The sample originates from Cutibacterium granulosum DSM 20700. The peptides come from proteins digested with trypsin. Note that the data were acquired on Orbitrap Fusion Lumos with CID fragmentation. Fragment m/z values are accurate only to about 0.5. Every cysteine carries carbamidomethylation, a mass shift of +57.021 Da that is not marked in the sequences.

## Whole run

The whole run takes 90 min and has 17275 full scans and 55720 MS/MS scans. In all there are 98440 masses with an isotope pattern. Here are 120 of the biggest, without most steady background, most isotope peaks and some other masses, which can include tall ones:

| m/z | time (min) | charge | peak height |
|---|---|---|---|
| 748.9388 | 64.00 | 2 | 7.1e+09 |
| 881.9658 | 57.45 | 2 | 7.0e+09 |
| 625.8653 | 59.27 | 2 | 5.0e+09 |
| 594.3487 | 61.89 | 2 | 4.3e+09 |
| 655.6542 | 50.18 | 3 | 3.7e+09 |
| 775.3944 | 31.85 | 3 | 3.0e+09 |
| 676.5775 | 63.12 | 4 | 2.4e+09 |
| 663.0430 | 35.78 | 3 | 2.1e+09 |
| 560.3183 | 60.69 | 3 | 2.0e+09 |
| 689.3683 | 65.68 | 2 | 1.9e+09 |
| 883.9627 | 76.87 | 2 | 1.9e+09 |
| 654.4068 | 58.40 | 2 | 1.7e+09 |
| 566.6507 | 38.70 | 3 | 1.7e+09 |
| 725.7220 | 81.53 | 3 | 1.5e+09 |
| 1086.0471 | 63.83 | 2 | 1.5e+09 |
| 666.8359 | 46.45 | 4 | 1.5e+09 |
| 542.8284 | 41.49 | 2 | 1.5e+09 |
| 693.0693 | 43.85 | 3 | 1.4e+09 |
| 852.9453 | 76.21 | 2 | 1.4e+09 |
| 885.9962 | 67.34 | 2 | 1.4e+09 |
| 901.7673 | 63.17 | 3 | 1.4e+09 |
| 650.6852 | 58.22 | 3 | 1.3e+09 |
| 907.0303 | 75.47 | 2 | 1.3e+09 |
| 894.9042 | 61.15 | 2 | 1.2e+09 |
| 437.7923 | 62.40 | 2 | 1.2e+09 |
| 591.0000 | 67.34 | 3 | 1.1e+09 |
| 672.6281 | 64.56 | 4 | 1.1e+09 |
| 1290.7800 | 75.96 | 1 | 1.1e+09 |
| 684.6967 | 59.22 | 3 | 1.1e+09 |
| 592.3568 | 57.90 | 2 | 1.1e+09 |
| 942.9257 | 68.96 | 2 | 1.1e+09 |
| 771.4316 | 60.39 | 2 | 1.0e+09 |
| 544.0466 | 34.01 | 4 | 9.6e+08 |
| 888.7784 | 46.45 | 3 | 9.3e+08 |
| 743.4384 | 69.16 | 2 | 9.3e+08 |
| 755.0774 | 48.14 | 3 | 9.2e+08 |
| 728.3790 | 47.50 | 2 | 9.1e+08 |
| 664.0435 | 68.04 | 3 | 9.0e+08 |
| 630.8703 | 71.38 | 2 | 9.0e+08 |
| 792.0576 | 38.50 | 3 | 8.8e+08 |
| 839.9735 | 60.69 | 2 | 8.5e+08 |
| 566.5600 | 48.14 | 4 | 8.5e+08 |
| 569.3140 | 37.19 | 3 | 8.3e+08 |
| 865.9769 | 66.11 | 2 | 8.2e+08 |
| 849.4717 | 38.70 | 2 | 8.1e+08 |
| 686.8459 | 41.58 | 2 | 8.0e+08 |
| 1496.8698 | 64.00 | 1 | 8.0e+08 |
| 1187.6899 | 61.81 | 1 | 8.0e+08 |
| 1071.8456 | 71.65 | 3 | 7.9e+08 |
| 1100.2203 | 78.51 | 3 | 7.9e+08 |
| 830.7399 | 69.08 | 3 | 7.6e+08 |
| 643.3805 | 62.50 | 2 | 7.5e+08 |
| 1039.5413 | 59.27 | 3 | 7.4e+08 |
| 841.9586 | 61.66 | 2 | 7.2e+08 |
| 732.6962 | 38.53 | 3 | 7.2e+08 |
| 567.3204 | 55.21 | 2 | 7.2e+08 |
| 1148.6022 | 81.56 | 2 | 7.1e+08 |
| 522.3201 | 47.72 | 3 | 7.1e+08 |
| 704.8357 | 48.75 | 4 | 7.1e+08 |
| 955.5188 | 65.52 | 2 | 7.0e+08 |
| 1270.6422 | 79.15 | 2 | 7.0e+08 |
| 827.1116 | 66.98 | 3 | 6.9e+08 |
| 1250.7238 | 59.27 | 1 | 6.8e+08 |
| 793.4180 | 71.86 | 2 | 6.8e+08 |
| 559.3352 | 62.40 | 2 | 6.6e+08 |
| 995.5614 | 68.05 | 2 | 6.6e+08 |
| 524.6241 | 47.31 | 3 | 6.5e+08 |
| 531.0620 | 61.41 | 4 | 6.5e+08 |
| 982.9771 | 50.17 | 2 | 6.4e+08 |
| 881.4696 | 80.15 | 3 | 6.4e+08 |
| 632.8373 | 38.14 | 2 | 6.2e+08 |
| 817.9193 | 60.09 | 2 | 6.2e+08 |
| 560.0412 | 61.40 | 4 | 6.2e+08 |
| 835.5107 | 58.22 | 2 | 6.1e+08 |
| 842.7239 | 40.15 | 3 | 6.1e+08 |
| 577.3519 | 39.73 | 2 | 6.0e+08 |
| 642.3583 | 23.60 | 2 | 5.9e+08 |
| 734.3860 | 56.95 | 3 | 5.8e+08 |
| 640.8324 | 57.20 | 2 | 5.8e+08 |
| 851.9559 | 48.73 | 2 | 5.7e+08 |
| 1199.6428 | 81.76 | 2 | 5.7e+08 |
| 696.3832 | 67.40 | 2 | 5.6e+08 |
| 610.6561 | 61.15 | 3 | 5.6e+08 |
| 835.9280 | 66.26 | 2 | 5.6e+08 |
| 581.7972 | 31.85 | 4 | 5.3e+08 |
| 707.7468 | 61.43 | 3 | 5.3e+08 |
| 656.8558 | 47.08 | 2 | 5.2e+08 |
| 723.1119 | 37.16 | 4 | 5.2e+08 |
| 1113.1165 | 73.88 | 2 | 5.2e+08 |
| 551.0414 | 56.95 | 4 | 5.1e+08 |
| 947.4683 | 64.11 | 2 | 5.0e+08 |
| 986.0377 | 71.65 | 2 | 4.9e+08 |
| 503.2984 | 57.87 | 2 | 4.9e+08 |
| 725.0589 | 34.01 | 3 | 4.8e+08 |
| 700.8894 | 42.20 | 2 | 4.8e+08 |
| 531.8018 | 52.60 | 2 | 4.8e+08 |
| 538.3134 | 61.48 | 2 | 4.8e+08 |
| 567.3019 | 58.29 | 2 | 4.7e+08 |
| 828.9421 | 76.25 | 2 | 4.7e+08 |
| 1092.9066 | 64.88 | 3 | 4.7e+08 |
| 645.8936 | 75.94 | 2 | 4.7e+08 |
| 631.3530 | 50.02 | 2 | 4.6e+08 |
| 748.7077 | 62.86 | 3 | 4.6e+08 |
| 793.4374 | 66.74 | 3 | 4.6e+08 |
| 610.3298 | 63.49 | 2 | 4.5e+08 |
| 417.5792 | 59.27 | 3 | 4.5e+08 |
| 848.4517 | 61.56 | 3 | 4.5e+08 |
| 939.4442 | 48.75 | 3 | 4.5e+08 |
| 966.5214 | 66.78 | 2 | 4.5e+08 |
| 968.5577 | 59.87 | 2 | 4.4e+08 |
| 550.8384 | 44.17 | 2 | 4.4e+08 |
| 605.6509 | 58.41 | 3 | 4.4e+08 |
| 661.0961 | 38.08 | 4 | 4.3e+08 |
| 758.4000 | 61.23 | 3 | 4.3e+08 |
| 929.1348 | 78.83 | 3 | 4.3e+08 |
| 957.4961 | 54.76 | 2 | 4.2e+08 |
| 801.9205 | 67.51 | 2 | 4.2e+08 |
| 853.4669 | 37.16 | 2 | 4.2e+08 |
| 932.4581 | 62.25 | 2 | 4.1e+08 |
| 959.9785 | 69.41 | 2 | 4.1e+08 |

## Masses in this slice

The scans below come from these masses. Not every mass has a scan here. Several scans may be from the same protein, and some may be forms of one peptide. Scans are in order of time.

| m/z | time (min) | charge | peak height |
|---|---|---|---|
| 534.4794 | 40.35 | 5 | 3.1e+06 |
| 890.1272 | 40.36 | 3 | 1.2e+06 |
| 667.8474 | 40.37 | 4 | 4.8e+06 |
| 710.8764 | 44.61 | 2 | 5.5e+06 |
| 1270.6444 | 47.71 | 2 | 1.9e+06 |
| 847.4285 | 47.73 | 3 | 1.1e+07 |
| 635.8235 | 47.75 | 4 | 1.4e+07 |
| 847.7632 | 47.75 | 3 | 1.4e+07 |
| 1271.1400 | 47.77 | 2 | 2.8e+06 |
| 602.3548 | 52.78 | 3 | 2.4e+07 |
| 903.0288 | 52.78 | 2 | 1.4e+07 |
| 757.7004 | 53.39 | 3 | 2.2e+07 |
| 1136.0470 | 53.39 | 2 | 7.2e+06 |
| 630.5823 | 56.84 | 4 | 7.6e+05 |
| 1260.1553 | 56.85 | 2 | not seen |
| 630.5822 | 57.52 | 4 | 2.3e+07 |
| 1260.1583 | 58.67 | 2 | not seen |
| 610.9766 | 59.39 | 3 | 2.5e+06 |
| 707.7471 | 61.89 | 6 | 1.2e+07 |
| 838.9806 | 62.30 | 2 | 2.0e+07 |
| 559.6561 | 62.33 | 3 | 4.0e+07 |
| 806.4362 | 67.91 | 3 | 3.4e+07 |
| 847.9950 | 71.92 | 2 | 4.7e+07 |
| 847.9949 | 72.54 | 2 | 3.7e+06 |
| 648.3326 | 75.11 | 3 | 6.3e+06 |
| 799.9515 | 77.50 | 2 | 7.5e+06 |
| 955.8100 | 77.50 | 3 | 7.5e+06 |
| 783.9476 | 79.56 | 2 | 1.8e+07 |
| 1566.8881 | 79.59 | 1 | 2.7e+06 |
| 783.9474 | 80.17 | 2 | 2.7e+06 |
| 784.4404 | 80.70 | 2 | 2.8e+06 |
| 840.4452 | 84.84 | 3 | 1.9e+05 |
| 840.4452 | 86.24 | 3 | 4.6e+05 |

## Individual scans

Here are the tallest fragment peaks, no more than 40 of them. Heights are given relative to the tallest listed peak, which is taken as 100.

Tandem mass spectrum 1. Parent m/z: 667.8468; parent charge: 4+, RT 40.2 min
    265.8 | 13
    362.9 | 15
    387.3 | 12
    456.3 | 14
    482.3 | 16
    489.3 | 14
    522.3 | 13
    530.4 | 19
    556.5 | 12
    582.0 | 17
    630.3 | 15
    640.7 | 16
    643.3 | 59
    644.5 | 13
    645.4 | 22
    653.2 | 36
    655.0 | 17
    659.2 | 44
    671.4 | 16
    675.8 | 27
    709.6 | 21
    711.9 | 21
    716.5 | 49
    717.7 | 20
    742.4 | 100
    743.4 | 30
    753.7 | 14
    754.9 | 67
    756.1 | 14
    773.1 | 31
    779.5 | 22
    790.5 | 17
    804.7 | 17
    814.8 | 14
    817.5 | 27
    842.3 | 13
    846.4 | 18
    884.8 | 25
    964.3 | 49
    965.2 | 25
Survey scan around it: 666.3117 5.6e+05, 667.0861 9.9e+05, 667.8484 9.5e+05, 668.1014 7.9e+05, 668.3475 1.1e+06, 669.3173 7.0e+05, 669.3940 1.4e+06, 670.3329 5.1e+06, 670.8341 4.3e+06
ID: IRADQSAPEGHGLVLFCTADNLRK 90%
Protein: Aspartate-semialdehyde dehydrogenase (asd, U1EYL2)
What each peak is: 265.8: y4(2+) | 456.3: b4 | 489.3: y8(2+) | 530.4: y4 | 582.0: b11(2+) | 643.3: y17(3+) | 645.4: y5 | 671.4: b6 | 716.5: y6 | 717.7: y6 M+1 | 742.4: b7 | 743.4: b7 M+1 | 773.1: b15(2+) | 817.5: y7 | 964.3: y17(2+)

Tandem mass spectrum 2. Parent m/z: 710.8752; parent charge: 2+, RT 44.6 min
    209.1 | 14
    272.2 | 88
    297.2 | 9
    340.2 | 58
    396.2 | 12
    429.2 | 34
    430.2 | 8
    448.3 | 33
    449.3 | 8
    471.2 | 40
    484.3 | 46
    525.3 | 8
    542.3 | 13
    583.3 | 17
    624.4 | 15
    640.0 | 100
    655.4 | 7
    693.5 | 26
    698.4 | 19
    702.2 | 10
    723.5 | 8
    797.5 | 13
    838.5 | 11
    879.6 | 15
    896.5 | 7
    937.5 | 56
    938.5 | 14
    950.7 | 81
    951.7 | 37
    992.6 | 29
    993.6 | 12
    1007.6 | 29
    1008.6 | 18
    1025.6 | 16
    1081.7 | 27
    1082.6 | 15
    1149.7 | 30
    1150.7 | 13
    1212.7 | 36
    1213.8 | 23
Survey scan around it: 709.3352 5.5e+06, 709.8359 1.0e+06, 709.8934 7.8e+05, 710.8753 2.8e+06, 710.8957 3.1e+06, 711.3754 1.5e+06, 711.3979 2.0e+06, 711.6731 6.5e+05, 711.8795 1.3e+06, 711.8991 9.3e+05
ID: AAPGVEVVDVPDPR 99%
Protein: Aspartate-semialdehyde dehydrogenase (asd, U1EYL2)
What each peak is: 272.2: y2 | 297.2: b4 | 396.2: b5 | 484.3: y4 | 525.3: b6 | 583.3: y5 | 624.4: b7 | 640.0: y12(2+) | 698.4: y6 | 702.2: prec-18(2+) | 723.5: b8 | 797.5: y7 | 838.5: b9 | 879.6: y8-17 | 896.5: y8 | 937.5: b10 | 938.5: b10 M+1 | 1007.6: y9-18 | 1025.6: y9 | 1149.7: b12 | 1150.7: b12 M+1

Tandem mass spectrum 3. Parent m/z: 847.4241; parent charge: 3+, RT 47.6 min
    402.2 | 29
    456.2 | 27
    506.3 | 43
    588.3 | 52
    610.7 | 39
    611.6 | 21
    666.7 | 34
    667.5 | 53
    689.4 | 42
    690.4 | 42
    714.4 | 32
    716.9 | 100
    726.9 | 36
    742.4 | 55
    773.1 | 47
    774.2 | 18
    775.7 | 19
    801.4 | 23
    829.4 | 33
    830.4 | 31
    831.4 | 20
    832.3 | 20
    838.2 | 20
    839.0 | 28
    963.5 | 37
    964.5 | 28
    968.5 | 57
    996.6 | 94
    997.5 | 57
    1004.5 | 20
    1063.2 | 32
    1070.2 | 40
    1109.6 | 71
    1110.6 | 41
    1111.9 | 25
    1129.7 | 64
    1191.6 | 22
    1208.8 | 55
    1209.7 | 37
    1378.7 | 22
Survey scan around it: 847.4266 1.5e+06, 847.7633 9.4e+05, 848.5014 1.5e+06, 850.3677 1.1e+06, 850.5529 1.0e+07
Against scan 1, the neutral mass is about 128.11 Da lighter. Recurring here: scan 1's b4, b7 and b15(2+). Shifted by that mass: scan 1's y4 to 402.2 (y3 here), y6 to 588.3 (y5 here), y7 to 689.4 (y6 here).
ID: IRADQSAPEGHGLVLFCTADNLR 90%
Protein: Aspartate-semialdehyde dehydrogenase (asd, U1EYL2)
What each peak is: 402.2: y3 | 456.2: b4 | 506.3: y13(3+) | 588.3: y5 | 610.7: b12(2+) | 666.7: b13(2+) | 689.4: y6 | 742.4: b7 | 773.1: b15(2+) | 832.3: y7-17 | 968.5: b9 | 996.6: y8 | 997.5: y8 M+1 | 1070.2: b20(2+) | 1109.6: y9 | 1110.6: y9 M+1 | 1191.6: y10-17 | 1208.8: y10 | 1209.7: y10 M+1 | 1378.7: y12

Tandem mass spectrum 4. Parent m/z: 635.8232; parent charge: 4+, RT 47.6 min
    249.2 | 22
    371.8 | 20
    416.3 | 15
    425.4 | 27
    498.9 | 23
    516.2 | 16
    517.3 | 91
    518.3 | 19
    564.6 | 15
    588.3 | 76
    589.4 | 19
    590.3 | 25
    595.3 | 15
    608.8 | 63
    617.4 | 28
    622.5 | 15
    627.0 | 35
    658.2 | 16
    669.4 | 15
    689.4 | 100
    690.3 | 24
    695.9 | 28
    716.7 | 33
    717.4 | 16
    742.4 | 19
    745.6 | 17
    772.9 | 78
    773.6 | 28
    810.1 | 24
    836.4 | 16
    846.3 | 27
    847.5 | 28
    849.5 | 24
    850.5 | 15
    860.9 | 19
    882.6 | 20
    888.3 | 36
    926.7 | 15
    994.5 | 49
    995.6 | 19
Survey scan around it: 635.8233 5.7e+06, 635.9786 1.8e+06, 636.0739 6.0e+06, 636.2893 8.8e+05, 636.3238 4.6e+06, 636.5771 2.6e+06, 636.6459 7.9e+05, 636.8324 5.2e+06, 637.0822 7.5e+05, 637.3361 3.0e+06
Same neutral mass as scan 3, in a different charge state and at about the same time. Recurring here: scan 3's b7, b15(2+), y5 and y6.
ID: IRADQSAPEGHGLVLFCTADNLR 90%
Protein: Aspartate-semialdehyde dehydrogenase (asd, U1EYL2)
What each peak is: 371.8: b7(2+) | 425.4: y7(2+) | 498.9: y8(2+) | 517.3: y4 | 518.3: y4 M+1 | 588.3: y5 | 589.4: y5 M+1 | 689.4: y6 | 690.3: y6 M+1 | 695.9: y19(3+) | 716.7: b14(2+) | 742.4: b7 | 772.9: b15(2+) | 810.1: y22(3+) | 849.5: y7 | 850.5: y7 M+1 | 926.7: b17(2+) or y17-18(2+)

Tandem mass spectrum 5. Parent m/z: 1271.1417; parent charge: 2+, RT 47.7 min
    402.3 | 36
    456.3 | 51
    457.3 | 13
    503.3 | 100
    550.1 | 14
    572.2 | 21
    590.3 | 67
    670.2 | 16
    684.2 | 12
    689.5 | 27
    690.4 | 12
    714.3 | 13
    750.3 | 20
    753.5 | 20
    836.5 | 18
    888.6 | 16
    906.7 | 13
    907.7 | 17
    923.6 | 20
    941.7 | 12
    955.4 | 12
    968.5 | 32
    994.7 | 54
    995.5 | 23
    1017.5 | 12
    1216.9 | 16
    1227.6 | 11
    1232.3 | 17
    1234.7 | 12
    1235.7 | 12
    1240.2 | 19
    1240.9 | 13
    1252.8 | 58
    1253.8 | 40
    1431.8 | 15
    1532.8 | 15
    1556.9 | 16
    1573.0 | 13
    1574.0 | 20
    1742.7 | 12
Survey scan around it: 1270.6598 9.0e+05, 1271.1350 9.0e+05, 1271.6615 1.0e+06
ID: IRADQSAPEGHGLVLFCTADNLR picked at isotope +1 60%
Protein: Aspartate-semialdehyde dehydrogenase (asd, U1EYL2), if the peptide is right
What each peak is: 402.3: y3 | 456.3: b4 | 457.3: b4 M+1 | 689.5: y6 | 690.4: y6 M+1 | 968.5: b9 | 1431.8: b14 | 1573.0: y14

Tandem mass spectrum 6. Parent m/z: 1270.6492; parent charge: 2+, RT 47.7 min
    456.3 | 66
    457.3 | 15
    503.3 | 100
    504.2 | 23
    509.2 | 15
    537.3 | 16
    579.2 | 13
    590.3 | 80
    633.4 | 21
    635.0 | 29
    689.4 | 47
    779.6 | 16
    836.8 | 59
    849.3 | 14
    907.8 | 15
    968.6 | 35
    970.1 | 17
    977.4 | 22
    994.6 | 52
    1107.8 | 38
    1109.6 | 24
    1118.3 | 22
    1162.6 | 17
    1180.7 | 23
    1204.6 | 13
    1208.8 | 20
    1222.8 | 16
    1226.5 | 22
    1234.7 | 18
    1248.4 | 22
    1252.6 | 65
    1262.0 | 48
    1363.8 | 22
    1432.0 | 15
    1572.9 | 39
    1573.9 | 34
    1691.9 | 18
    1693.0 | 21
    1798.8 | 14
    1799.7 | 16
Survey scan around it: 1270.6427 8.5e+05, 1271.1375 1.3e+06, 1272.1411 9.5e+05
The same neutral mass as scan 3, in a different charge state and at about the same time. The peaks in common include that scan's b4, b9, y6, y9 and y10.
ID: IRADQSAPEGHGLVLFCTADNLR 90%
Protein: Aspartate-semialdehyde dehydrogenase (asd, U1EYL2)
What each peak is: 456.3: b4 | 457.3: b4 M+1 | 689.4: y6 | 849.3: y7 | 968.6: b9 | 970.1: y18-18(2+) | 1109.6: y9 | 1162.6: b11 | 1208.8: y10 | 1262.0: prec-18(2+) | 1572.9: y14 | 1573.9: y14 M+1 | 1691.9: b16 | 1693.0: b16 M+1

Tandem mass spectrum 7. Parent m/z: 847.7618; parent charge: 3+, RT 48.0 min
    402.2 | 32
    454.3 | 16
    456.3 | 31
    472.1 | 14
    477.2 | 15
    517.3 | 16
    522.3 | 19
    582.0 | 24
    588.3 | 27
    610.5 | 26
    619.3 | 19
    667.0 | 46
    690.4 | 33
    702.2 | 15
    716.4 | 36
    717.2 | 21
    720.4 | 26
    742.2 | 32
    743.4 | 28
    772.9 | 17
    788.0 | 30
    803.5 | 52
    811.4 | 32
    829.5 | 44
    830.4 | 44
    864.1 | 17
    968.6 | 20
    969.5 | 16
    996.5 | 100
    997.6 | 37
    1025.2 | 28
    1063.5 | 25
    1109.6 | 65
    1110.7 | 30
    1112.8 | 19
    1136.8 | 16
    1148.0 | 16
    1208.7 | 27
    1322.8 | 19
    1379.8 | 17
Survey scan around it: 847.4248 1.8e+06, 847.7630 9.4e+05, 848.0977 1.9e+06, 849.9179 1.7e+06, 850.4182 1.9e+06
ID: IRADQSAPEGHGLVLFCTADNLR picked at isotope +1 99%
Protein: Aspartate-semialdehyde dehydrogenase (asd, U1EYL2)
What each peak is: 402.2: y3 | 456.3: b4 | 517.3: y4 | 582.0: b11(2+) | 588.3: y5 | 610.5: b12(2+) | 667.0: b13(2+) | 716.4: b14(2+) | 742.2: b7 | 772.9: b15(2+) | 996.5: y8 | 997.6: y8 M+1 | 1109.6: y9 | 1110.7: y9 M+1 | 1208.7: y10

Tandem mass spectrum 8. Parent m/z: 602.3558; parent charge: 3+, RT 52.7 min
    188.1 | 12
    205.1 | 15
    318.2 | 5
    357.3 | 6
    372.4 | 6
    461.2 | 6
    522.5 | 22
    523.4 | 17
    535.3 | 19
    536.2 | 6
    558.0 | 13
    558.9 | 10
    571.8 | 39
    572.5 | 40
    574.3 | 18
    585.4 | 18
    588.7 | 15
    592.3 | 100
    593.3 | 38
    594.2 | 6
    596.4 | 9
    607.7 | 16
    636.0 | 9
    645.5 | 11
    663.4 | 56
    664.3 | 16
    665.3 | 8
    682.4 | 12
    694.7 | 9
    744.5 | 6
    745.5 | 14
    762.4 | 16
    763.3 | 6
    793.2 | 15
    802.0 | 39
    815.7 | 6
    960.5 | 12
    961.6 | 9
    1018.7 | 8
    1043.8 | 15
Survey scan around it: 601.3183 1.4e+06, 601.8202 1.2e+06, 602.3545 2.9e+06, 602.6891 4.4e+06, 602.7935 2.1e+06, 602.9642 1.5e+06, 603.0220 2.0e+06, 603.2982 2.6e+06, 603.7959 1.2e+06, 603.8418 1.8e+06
ID: KILHIPDLLVAGTCVR 90%
Protein: Aspartate-semialdehyde dehydrogenase (asd, U1EYL2)
What each peak is: 522.5: b9(2+) | 535.3: y4 | 536.2: y4 M+1 | 571.8: b10(2+) | 574.3: y5-18 | 592.3: y5 | 593.3: y5 M+1 | 596.4: prec-18(3+) | 607.7: b11(2+) | 636.0: b12(2+) | 663.4: y6 | 664.3: y6 M+1 | 744.5: y7-18 | 745.5: y7-17 | 762.4: y7 | 763.3: y7 M+1 | 1043.8: b9

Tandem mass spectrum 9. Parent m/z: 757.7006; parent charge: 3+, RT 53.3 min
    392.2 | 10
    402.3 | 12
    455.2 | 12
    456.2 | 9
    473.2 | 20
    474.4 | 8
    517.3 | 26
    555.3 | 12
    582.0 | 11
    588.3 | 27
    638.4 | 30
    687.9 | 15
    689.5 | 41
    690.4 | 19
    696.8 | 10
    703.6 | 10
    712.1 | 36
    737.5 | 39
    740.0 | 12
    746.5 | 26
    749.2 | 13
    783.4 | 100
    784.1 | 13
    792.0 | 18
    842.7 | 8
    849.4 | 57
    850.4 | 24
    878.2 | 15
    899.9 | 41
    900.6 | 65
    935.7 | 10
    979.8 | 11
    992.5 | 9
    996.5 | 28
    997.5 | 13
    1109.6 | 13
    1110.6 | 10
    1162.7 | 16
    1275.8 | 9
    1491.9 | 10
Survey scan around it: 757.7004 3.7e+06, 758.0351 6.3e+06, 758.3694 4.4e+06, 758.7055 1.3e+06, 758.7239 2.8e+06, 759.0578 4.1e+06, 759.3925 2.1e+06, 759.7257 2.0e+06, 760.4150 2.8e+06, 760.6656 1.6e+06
Compared with scan 3, the neutral mass is about 269.17 Da lighter. Recurring here: scan 3's y5, y6, y8 and y9. Moved by the same mass, divided by the ion's charge: that scan's b7 to 473.2 (b5 here), b15(2+) to 638.4 (b13(2+) here).
ID: ADQSAPEGHGLVLFCTADNLR 99%
Protein: Aspartate-semialdehyde dehydrogenase (asd, U1EYL2)
What each peak is: 402.3: y3 or b4 | 455.2: b5-18 | 473.2: b5 | 474.4: b5 M+1 | 517.3: y4 | 555.3: y9(2+) | 582.0: b12(2+) | 588.3: y5 | 638.4: b13(2+) | 689.5: y6 | 690.4: y6 M+1 | 712.1: b14(2+) | 792.0: b15(2+) | 842.7: b16(2+) or y15-18(2+) | 849.4: y7 | 850.4: y7 M+1 | 878.2: b17(2+) | 899.9: y16(2+) | 935.7: y17(2+) or b18(2+) | 992.5: b19(2+) | 996.5: y8 | 997.5: y8 M+1 | 1109.6: y9 | 1110.6: y9 M+1 | 1162.7: b12 | 1275.8: b13

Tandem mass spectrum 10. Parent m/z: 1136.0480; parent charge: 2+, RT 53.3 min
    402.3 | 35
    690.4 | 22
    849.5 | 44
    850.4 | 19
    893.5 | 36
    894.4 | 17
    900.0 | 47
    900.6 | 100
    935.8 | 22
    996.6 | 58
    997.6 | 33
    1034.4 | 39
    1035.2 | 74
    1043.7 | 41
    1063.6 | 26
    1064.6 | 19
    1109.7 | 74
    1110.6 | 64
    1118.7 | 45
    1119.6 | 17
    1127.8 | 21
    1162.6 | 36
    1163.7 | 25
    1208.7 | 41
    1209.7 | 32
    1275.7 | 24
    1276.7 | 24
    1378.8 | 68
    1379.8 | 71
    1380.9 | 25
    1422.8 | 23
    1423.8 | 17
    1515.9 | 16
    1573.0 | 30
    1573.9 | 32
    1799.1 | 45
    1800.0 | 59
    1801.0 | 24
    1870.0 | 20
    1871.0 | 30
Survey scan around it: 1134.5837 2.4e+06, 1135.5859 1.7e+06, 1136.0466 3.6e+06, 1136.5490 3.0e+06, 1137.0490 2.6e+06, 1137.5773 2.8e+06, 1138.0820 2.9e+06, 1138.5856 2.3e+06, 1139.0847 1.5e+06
Same neutral mass as scan 9, at another charge and at about the same time. Shared peaks include scan 9's b12, b13, y7, y8, y9 and y16(2+).
ID: ADQSAPEGHGLVLFCTADNLR 99%
Protein: Aspartate-semialdehyde dehydrogenase (asd, U1EYL2)
What each peak is: 402.3: b4 or y3 | 849.5: y7 | 850.4: y7 M+1 | 893.5: b9 | 894.4: b9 M+1 | 900.0: y16(2+) | 935.8: y17(2+) or b18(2+) | 996.6: y8 | 997.6: y8 M+1 | 1063.6: b11 | 1064.6: b11 M+1 | 1109.7: y9 | 1110.6: y9 M+1 | 1162.6: b12 | 1163.7: b12 M+1 | 1208.7: y10 | 1209.7: y10 M+1 | 1275.7: b13 | 1276.7: b13 M+1 | 1378.8: y12 | 1379.8: y12 M+1 | 1422.8: b14 | 1423.8: b14 M+1 | 1515.9: y13 | 1573.0: y14 | 1573.9: y14 M+1 | 1799.1: y16 | 1800.0: y16 M+1 | 1870.0: b18 or y17

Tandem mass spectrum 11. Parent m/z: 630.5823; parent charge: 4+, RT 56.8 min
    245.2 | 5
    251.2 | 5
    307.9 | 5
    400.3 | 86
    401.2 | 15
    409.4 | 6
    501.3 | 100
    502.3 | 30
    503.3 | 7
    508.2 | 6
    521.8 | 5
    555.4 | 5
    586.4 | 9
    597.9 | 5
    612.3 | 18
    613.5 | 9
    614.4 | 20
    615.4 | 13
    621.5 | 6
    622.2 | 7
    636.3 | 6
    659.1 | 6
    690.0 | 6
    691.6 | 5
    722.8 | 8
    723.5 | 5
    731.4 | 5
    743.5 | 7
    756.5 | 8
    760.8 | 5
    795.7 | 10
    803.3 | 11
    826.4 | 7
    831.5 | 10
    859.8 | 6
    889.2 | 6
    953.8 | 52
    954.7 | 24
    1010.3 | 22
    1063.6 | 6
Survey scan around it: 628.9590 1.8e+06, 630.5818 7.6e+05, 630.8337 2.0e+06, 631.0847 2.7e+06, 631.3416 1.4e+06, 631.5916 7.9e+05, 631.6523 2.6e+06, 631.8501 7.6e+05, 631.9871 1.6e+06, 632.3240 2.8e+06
ID: IPVFSGHGLVVHAEFADEITPQR 90%
Protein: Aspartate-semialdehyde dehydrogenase (asd, U1EYL2)
What each peak is: 251.2: y4(2+) | 307.9: y5(2+) | 400.3: y3 | 401.2: y3 M+1 | 501.3: y4 | 502.3: y4 M+1 | 614.4: y5 | 722.8: b14(2+) | 743.5: y6 | 795.7: b15(2+) | 831.5: b16(2+) | 889.2: b17(2+) | 953.8: b18(2+) | 1010.3: b19(2+)

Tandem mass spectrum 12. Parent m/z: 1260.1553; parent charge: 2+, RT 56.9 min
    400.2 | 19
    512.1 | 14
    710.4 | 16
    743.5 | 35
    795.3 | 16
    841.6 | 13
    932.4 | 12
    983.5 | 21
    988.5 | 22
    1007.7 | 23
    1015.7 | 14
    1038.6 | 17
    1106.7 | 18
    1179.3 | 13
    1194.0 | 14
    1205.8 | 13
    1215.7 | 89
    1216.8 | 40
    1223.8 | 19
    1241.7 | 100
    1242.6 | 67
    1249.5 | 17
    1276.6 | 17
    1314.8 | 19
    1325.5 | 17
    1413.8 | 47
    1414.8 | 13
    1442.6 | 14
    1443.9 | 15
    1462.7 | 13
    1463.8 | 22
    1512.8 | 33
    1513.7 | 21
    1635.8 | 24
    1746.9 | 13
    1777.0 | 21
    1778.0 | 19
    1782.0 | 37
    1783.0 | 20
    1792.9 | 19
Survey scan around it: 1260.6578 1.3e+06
ID: IPVFSGHGLVVHAEFADEITPQR 90%
Protein: Aspartate-semialdehyde dehydrogenase (asd, U1EYL2)
What each peak is: 400.2: y3 | 710.4: a7 | 743.5: y6 | 988.5: y18(2+) | 1007.7: b10 | 1106.7: b11 | 1205.8: y10 | 1215.7: a12 | 1276.6: y11 | 1314.8: b13 | 1413.8: y12 | 1414.8: y12 M+1 | 1443.9: b14 | 1512.8: y13 | 1513.7: y13 M+1 | 1777.0: b17 | 1778.0: b17 M+1 | 1782.0: y16 | 1783.0: y16 M+1

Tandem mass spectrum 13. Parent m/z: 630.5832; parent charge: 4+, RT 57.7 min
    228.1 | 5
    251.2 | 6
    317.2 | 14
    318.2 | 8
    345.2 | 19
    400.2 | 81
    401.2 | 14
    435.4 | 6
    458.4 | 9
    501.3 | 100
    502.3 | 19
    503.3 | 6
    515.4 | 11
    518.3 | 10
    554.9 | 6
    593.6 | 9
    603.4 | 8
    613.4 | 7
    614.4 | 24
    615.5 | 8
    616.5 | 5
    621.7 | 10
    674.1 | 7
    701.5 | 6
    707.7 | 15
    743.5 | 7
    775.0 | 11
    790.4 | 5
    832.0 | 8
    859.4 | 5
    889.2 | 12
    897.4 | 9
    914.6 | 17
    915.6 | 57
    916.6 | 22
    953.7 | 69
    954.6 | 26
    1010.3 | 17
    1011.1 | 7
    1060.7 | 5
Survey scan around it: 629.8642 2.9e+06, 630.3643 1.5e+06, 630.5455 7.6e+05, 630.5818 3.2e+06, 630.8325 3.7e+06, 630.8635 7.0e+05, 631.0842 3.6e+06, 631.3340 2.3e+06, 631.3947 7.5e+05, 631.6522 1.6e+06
The same precursor as scan 11. Shared peaks include scan 11's b17(2+), b18(2+), b19(2+), y3, y4, y4(2+), y5 and y6.
ID: IPVFSGHGLVVHAEFADEITPQR 90%
Protein: Aspartate-semialdehyde dehydrogenase (asd, U1EYL2)
What each peak is: 251.2: y4(2+) | 400.2: y3 | 401.2: y3 M+1 | 501.3: y4 | 502.3: y4 M+1 | 603.4: y10(2+) | 613.4: b12-18(2+) | 614.4: y5 | 615.5: y5 M+1 | 707.7: y12(2+) or b20(3+) | 743.5: y6 | 889.2: b17(2+) | 953.7: b18(2+) | 1010.3: b19(2+) | 1060.7: b20(2+)

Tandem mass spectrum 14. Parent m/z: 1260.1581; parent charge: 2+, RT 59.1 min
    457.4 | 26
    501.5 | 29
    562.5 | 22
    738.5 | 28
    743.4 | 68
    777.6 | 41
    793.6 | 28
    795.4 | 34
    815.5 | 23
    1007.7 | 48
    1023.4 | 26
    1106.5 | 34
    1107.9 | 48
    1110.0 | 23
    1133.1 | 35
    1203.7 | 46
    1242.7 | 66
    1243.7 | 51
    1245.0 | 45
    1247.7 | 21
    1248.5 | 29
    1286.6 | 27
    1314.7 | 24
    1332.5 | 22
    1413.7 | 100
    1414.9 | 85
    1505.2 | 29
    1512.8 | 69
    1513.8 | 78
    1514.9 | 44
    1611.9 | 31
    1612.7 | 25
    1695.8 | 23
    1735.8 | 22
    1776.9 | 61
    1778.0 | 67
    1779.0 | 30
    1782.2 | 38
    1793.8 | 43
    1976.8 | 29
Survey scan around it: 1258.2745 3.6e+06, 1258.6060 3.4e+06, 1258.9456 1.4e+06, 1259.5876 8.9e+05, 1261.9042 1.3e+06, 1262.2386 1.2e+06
Same precursor as scan 12, but 2 min later. Shared peaks include scan 12's b10, b11, b13, b17, y6, y12 and y13.
ID: IPVFSGHGLVVHAEFADEITPQR 99%
Protein: Aspartate-semialdehyde dehydrogenase (asd, U1EYL2)
What each peak is: 457.4: b4 | 738.5: b7 | 743.4: y6 | 795.4: b8 | 1007.7: b10 | 1106.5: b11 | 1203.7: y22(2+) | 1314.7: b13 | 1413.7: y12 | 1512.8: y13 | 1513.8: y13 M+1 | 1611.9: y14 | 1612.7: y14 M+1 | 1776.9: b17 | 1778.0: b17 M+1

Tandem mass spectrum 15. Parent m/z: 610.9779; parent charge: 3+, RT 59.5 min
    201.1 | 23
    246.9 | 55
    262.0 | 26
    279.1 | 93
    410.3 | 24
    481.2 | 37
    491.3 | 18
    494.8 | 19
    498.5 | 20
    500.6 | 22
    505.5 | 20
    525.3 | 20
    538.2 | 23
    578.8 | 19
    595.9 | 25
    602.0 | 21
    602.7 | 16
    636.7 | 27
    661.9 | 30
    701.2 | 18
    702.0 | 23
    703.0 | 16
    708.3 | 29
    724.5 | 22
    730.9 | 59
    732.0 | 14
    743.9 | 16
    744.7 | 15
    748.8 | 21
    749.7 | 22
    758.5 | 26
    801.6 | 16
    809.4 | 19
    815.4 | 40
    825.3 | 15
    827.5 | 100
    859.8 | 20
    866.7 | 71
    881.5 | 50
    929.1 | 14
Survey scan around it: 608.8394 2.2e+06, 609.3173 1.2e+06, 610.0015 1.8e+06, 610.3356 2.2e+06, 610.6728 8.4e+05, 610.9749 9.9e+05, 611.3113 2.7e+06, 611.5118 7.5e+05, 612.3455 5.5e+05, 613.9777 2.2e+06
ID: no reliable match

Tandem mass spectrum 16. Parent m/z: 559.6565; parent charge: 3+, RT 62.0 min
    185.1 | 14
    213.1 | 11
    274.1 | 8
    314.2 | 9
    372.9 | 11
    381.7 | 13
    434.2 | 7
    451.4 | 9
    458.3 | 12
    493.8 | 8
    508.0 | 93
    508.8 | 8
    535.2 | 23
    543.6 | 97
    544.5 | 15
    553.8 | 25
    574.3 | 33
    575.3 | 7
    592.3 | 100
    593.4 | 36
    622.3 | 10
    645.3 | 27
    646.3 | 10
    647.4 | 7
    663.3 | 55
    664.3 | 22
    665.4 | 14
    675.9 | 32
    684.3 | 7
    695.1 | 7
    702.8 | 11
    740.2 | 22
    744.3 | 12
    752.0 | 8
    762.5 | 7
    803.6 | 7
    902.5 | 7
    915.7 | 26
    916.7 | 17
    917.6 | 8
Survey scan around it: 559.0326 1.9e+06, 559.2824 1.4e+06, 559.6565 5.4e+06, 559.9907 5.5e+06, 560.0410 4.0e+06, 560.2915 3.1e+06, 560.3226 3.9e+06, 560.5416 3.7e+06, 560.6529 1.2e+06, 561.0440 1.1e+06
Relative to scan 8, this peptide measures about 128.10 Da lighter. The peaks in common include that scan's y4, y5, y6 and y7. Moved by the same mass, divided by the ion's charge: scan 8's b9 to 915.7 (b8 here), b9(2+) to 458.3 (b8(2+) here), b10(2+) to 508.0 (b9(2+) here), b11(2+) to 543.6 (b10(2+) here).
ID: ILHIPDLLVAGTCVR 99%
Protein: Aspartate-semialdehyde dehydrogenase (asd, U1EYL2)
What each peak is: 274.1: y2 | 372.9: y7-18(2+) | 381.7: y7(2+) | 434.2: y3 | 458.3: b8(2+) | 508.0: b9(2+) | 535.2: y4 | 543.6: b10(2+) | 553.8: prec-18(3+) | 574.3: b5 | 592.3: y5 | 593.4: y5 M+1 | 622.3: b12(2+) | 645.3: y6-18 | 646.3: y6-18 M+1 | 663.3: y6 | 664.3: y6 M+1 | 702.8: b13(2+) | 752.0: b14(2+) | 762.5: y7 | 915.7: b8 | 916.7: b8 M+1

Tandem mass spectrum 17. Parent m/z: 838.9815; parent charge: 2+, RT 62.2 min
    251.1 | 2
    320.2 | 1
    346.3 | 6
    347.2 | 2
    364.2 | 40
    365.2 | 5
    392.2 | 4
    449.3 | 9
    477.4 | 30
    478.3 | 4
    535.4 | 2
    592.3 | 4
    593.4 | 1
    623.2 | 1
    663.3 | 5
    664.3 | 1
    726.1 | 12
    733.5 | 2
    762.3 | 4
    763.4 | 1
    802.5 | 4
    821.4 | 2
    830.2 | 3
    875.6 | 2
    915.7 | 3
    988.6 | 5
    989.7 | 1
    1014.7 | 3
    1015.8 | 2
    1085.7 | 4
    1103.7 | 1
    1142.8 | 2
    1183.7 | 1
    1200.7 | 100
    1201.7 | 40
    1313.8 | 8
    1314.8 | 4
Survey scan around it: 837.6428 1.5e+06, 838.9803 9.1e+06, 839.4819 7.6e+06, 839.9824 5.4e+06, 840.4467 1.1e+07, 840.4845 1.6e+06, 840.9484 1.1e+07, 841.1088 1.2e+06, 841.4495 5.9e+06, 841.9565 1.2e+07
Same neutral mass as scan 16, in a different charge state and at about the same time. Recurring here: scan 16's b8, y4, y5 and y6.
ID: ILHIPDLLVAGTCVR 99%
Protein: Aspartate-semialdehyde dehydrogenase (asd, U1EYL2)
What each peak is: 346.3: b3-18 | 364.2: b3 | 365.2: b3 M+1 | 449.3: a4 | 477.4: b4 | 478.3: b4 M+1 | 535.4: y4 | 592.3: y5 | 593.4: y5 M+1 | 663.3: y6 | 664.3: y6 M+1 | 726.1: y13(2+) | 802.5: b7 | 830.2: prec-18(2+) | 875.6: y8 | 915.7: b8 | 988.6: y9 | 989.7: y9 M+1 | 1014.7: b9 | 1015.8: b9 M+1 | 1085.7: b10 | 1142.8: b11 | 1200.7: y11 | 1201.7: y11 M+1 | 1313.8: y12 | 1314.8: y12 M+1

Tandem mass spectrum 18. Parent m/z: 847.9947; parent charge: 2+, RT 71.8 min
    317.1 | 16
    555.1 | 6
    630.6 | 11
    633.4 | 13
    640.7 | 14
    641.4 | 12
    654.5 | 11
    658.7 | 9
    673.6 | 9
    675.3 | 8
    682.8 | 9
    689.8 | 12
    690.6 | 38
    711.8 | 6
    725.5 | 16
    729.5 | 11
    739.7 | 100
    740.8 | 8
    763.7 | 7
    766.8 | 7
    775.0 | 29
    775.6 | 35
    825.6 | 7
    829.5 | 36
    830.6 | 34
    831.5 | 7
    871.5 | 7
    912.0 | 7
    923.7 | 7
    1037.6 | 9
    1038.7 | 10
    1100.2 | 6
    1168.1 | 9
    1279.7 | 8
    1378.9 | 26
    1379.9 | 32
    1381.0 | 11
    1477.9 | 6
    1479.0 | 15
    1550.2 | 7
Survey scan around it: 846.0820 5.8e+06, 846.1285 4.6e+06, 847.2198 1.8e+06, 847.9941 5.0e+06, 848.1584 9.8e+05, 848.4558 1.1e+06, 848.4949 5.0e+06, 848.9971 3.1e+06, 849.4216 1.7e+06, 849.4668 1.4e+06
ID: KGAALNAVQLAELVVAQ 99%
Protein: Aspartate-semialdehyde dehydrogenase (asd, U1EYL2)
What each peak is: 317.1: y3 | 555.1: b6 | 640.7: b13(2+) | 641.4: y6-17 | 658.7: y6 | 725.5: b8 | 729.5: y7 | 739.7: b15(2+) | 775.0: b16(2+) or y16-18(2+) | 1037.6: b11 | 1279.7: b13 | 1378.9: b14 | 1477.9: b15

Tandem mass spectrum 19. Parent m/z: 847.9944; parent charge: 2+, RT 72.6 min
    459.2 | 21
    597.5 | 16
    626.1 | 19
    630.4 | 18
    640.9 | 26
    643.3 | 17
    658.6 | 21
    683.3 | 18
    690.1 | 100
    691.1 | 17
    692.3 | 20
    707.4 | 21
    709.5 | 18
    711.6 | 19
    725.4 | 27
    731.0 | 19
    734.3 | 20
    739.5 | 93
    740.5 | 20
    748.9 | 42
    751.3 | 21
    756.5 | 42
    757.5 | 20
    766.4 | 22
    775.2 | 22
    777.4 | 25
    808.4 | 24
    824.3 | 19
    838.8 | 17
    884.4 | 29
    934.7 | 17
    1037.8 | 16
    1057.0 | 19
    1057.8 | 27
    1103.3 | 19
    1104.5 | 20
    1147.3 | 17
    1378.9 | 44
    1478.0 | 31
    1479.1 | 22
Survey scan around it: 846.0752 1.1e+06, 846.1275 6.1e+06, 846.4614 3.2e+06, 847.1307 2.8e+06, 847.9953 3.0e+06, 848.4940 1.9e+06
The same precursor as scan 18. Shared peaks include scan 18's b8, b11, b14, b15, b15(2+) and y6.
ID: KGAALNAVQLAELVVAQ 90%
Protein: Aspartate-semialdehyde dehydrogenase (asd, U1EYL2)
What each peak is: 658.6: y6 | 690.1: b14(2+) | 707.4: b8-18 | 711.6: y7-18 | 725.4: b8 | 739.5: b15(2+) | 1037.8: b11 | 1378.9: b14 | 1478.0: b15 | 1479.1: b15 M+1

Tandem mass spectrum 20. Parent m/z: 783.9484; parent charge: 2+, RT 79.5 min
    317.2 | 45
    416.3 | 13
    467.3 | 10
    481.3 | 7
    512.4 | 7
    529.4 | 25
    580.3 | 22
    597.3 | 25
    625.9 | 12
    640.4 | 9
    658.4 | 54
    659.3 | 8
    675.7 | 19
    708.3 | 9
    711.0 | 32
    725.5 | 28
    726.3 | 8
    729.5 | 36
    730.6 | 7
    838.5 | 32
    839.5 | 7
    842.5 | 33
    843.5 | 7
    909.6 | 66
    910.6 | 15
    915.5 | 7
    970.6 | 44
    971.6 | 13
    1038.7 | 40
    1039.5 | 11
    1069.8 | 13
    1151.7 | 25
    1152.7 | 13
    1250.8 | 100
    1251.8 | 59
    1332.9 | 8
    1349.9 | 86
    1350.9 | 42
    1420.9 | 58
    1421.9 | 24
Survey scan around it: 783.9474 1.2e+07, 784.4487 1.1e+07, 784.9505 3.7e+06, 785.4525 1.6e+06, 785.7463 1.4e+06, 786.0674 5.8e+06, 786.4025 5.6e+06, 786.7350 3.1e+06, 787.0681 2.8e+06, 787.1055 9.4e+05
Compared with scan 19, the neutral mass is about 128.09 Da lighter. Shared peaks include that scan's y6. Moved by the same mass: that scan's b8 to 597.3 (b7 here), b11 to 909.6 (b10 here), b14 to 1250.8 (b13 here), b15 to 1349.9 (b14 here).
ID: GAALNAVQLAELVVAQ 99%
Protein: Aspartate-semialdehyde dehydrogenase (asd, U1EYL2)
What each peak is: 317.2: y3 | 416.3: y4 | 481.3: b6-17 | 512.4: y5-17 | 529.4: y5 | 580.3: b7-17 | 597.3: b7 | 640.4: y6-18 | 658.4: y6 | 659.3: y6 M+1 | 708.3: b8-17 | 725.5: b8 | 726.3: b8 M+1 | 729.5: y7 | 730.6: y7 M+1 | 838.5: b9 | 839.5: b9 M+1 | 842.5: y8 | 843.5: y8 M+1 | 909.6: b10 | 910.6: b10 M+1 | 970.6: y9 | 971.6: y9 M+1 | 1038.7: b11 | 1039.5: b11 M+1 | 1069.8: y10 | 1151.7: b12 | 1152.7: b12 M+1 | 1250.8: b13 | 1251.8: b13 M+1 | 1332.9: b14-17 | 1349.9: b14 | 1350.9: b14 M+1 | 1420.9: b15

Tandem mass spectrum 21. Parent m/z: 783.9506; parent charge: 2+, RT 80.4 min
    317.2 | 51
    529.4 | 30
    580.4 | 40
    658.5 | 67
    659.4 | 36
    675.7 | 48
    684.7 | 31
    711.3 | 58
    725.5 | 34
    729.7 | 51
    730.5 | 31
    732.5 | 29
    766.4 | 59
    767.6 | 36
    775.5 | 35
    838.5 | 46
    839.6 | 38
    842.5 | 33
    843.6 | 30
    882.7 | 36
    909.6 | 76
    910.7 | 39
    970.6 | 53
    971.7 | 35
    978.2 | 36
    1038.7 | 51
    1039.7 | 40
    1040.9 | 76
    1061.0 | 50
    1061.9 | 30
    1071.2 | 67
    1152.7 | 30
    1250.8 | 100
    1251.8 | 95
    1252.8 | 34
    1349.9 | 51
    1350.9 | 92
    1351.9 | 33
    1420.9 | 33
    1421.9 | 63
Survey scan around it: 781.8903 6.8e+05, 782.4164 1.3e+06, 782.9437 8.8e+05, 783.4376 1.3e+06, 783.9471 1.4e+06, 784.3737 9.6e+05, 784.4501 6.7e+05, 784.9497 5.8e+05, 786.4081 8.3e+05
Same precursor as scan 20. The peaks in common include that scan's b13, b14, b15, y3, y5, y6, y8 and y9.
ID: GAALNAVQLAELVVAQ 99%
Protein: Aspartate-semialdehyde dehydrogenase (asd, U1EYL2)
What each peak is: 317.2: y3 | 529.4: y5 | 580.4: b7-17 | 658.5: y6 | 659.4: y6 M+1 | 725.5: b8 | 838.5: b9 | 842.5: y8 | 909.6: b10 | 910.7: b10 M+1 | 970.6: y9 | 971.7: y9 M+1 | 1038.7: b11 | 1039.7: b11 M+1 | 1250.8: b13 | 1251.8: b13 M+1 | 1349.9: b14 | 1420.9: b15

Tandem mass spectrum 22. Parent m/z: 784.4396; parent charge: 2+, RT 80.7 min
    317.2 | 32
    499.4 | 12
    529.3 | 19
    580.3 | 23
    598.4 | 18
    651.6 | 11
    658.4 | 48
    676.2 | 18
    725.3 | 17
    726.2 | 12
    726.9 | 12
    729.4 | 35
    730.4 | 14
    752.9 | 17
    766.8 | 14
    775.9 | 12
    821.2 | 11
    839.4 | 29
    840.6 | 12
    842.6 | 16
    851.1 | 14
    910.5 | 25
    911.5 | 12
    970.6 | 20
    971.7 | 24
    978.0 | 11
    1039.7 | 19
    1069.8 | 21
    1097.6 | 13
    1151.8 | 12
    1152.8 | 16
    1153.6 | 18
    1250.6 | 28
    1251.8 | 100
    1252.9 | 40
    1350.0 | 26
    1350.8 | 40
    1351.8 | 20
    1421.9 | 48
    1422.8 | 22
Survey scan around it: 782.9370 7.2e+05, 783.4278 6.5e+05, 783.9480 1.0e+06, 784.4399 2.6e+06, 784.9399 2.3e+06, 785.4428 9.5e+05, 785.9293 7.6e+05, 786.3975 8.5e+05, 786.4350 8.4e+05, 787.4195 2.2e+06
Against scan 21, this peptide measures about 0.98 Da heavier. Recurring here: that scan's y3, y5, y6, y8 and y9.
ID: GAALN[+0.9840]AVQLAELVVAQ 90%
Protein: Aspartate-semialdehyde dehydrogenase (asd, U1EYL2)
What each peak is: 317.2: y3 | 499.4: b6 | 529.3: y5 | 580.3: b7-18 | 598.4: b7 | 658.4: y6 | 729.4: y7 | 730.4: y7 M+1 | 839.4: b9 | 842.6: y8 | 910.5: b10 | 911.5: b10 M+1 | 970.6: y9 | 1039.7: b11 | 1069.8: y10 | 1152.8: b12 | 1251.8: b13 | 1252.9: b13 M+1 | 1350.8: b14 | 1351.8: b14 M+1 | 1421.9: b15 | 1422.8: b15 M+1

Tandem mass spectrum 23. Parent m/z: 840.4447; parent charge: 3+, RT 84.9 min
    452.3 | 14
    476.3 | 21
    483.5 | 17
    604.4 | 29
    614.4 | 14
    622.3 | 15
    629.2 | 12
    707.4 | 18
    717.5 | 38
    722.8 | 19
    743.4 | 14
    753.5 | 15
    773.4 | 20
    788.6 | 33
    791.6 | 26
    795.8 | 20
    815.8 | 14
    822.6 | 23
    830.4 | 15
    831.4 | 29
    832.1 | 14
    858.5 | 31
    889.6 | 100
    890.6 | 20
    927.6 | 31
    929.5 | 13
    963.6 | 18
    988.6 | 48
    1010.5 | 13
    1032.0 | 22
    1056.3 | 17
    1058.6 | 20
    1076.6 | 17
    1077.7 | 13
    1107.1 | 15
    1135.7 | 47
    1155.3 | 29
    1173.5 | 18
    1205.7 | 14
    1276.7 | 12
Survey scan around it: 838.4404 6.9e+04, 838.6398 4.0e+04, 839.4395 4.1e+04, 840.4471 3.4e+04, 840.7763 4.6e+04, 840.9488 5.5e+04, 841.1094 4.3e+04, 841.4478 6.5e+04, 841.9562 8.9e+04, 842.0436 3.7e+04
The same neutral mass as scan 13, in a different charge state, but 27 min later. The peaks in common include that scan's b19(2+), y5 and y6.
ID: IPVFSGHGLVVHAEFADEITPQR 99%
Protein: Aspartate-semialdehyde dehydrogenase (asd, U1EYL2)
What each peak is: 614.4: y5 | 622.3: b12(2+) | 707.4: y12(2+) | 722.8: b14(2+) | 743.4: y6 | 822.6: b16-18(2+) | 831.4: b16(2+) | 858.5: y7 | 929.5: y8 | 988.6: y18(2+) | 1010.5: b19(2+) | 1032.0: y19(2+) | 1058.6: y9-18 | 1076.6: y9 | 1077.7: y9 M+1 | 1155.3: y21(2+) | 1173.5: b22(2+) | 1205.7: y10 | 1276.7: y11

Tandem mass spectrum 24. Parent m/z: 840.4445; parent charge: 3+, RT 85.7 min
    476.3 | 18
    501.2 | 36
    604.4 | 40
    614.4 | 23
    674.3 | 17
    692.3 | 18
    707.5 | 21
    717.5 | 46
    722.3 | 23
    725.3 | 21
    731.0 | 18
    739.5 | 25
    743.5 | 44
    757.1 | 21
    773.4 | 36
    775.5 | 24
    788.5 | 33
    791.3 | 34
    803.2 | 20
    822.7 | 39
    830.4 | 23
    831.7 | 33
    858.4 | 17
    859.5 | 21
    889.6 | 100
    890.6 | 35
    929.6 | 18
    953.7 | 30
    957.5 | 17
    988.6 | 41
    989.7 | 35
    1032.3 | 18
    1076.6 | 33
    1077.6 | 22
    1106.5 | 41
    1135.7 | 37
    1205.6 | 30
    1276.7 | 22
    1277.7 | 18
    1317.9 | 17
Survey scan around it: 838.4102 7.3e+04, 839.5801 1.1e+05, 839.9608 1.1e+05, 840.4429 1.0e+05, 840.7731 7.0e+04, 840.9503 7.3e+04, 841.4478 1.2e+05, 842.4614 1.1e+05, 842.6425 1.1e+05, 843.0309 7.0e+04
The same precursor as scan 23. Recurring here: that scan's y7, y8, y9, y10, y11, y12(2+), y18(2+) and y19(2+).
ID: IPVFSGHGLVVHAEFADEITPQR 99%
Protein: Aspartate-semialdehyde dehydrogenase (asd, U1EYL2)
What each peak is: 501.2: y4 | 614.4: y5 | 707.5: y12(2+) | 722.3: b14(2+) | 725.3: y6-18 | 743.5: y6 | 757.1: y13(2+) | 803.2: y22(3+) | 822.7: b16-18(2+) | 831.7: b16(2+) | 858.4: y7 | 929.6: y8 | 953.7: b18(2+) | 988.6: y18(2+) | 1032.3: y19(2+) | 1076.6: y9 | 1077.6: y9 M+1 | 1106.5: b11 | 1205.6: y10 | 1276.7: y11 | 1277.7: y11 M+1

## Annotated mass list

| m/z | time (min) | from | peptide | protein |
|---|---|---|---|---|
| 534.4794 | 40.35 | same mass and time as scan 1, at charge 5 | IRADQSAPEGHGLVLFCTADNLRK | asd |
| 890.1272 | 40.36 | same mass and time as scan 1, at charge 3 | IRADQSAPEGHGLVLFCTADNLRK | asd |
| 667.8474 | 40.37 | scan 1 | IRADQSAPEGHGLVLFCTADNLRK | asd |
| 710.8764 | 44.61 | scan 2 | AAPGVEVVDVPDPR | asd |
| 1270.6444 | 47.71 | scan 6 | IRADQSAPEGHGLVLFCTADNLR | asd |
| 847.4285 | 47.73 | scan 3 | IRADQSAPEGHGLVLFCTADNLR | asd |
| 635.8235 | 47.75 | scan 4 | IRADQSAPEGHGLVLFCTADNLR | asd |
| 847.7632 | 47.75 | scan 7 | IRADQSAPEGHGLVLFCTADNLR picked at isotope +1 | asd |
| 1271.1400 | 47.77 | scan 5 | IRADQSAPEGHGLVLFCTADNLR picked at isotope +1 (uncertain) | asd, if the peptide is right |
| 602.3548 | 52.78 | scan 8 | KILHIPDLLVAGTCVR | asd |
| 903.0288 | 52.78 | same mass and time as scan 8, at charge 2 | KILHIPDLLVAGTCVR | asd |
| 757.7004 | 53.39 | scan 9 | ADQSAPEGHGLVLFCTADNLR | asd |
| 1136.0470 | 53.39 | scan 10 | ADQSAPEGHGLVLFCTADNLR | asd |
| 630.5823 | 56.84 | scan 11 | IPVFSGHGLVVHAEFADEITPQR | asd |
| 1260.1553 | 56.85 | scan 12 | IPVFSGHGLVVHAEFADEITPQR | asd |
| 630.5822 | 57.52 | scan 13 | IPVFSGHGLVVHAEFADEITPQR | asd |
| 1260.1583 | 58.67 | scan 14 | IPVFSGHGLVVHAEFADEITPQR | asd |
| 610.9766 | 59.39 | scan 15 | not assigned | - |
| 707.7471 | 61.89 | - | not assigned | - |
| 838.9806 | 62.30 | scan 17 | ILHIPDLLVAGTCVR | asd |
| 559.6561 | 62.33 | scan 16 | ILHIPDLLVAGTCVR | asd |
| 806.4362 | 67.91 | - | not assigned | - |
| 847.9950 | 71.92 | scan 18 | KGAALNAVQLAELVVAQ | asd |
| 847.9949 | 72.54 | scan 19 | KGAALNAVQLAELVVAQ | asd |
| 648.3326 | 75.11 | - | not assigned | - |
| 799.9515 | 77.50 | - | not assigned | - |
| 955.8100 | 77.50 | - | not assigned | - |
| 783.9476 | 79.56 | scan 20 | GAALNAVQLAELVVAQ | asd |
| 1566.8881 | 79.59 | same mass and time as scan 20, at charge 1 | GAALNAVQLAELVVAQ | asd |
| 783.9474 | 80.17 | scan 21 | GAALNAVQLAELVVAQ | asd |
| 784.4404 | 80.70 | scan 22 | GAALN[+0.9840]AVQLAELVVAQ | asd |
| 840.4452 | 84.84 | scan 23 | IPVFSGHGLVVHAEFADEITPQR | asd |
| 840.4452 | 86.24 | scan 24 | IPVFSGHGLVVHAEFADEITPQR | asd |

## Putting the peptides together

- Scans 1, 2, 3, 4, 6, 7, 8, 9, 10, 11, 12, 13, 14, 16, 17, 18, 19, 20, 21, 22, 23 and 24: 9 peptides of Aspartate-semialdehyde dehydrogenase (asd, U1EYL2). These scans cover residues 230-268, 275-288 and 301-340 of its 340 residues. Scan 5 may belong here too.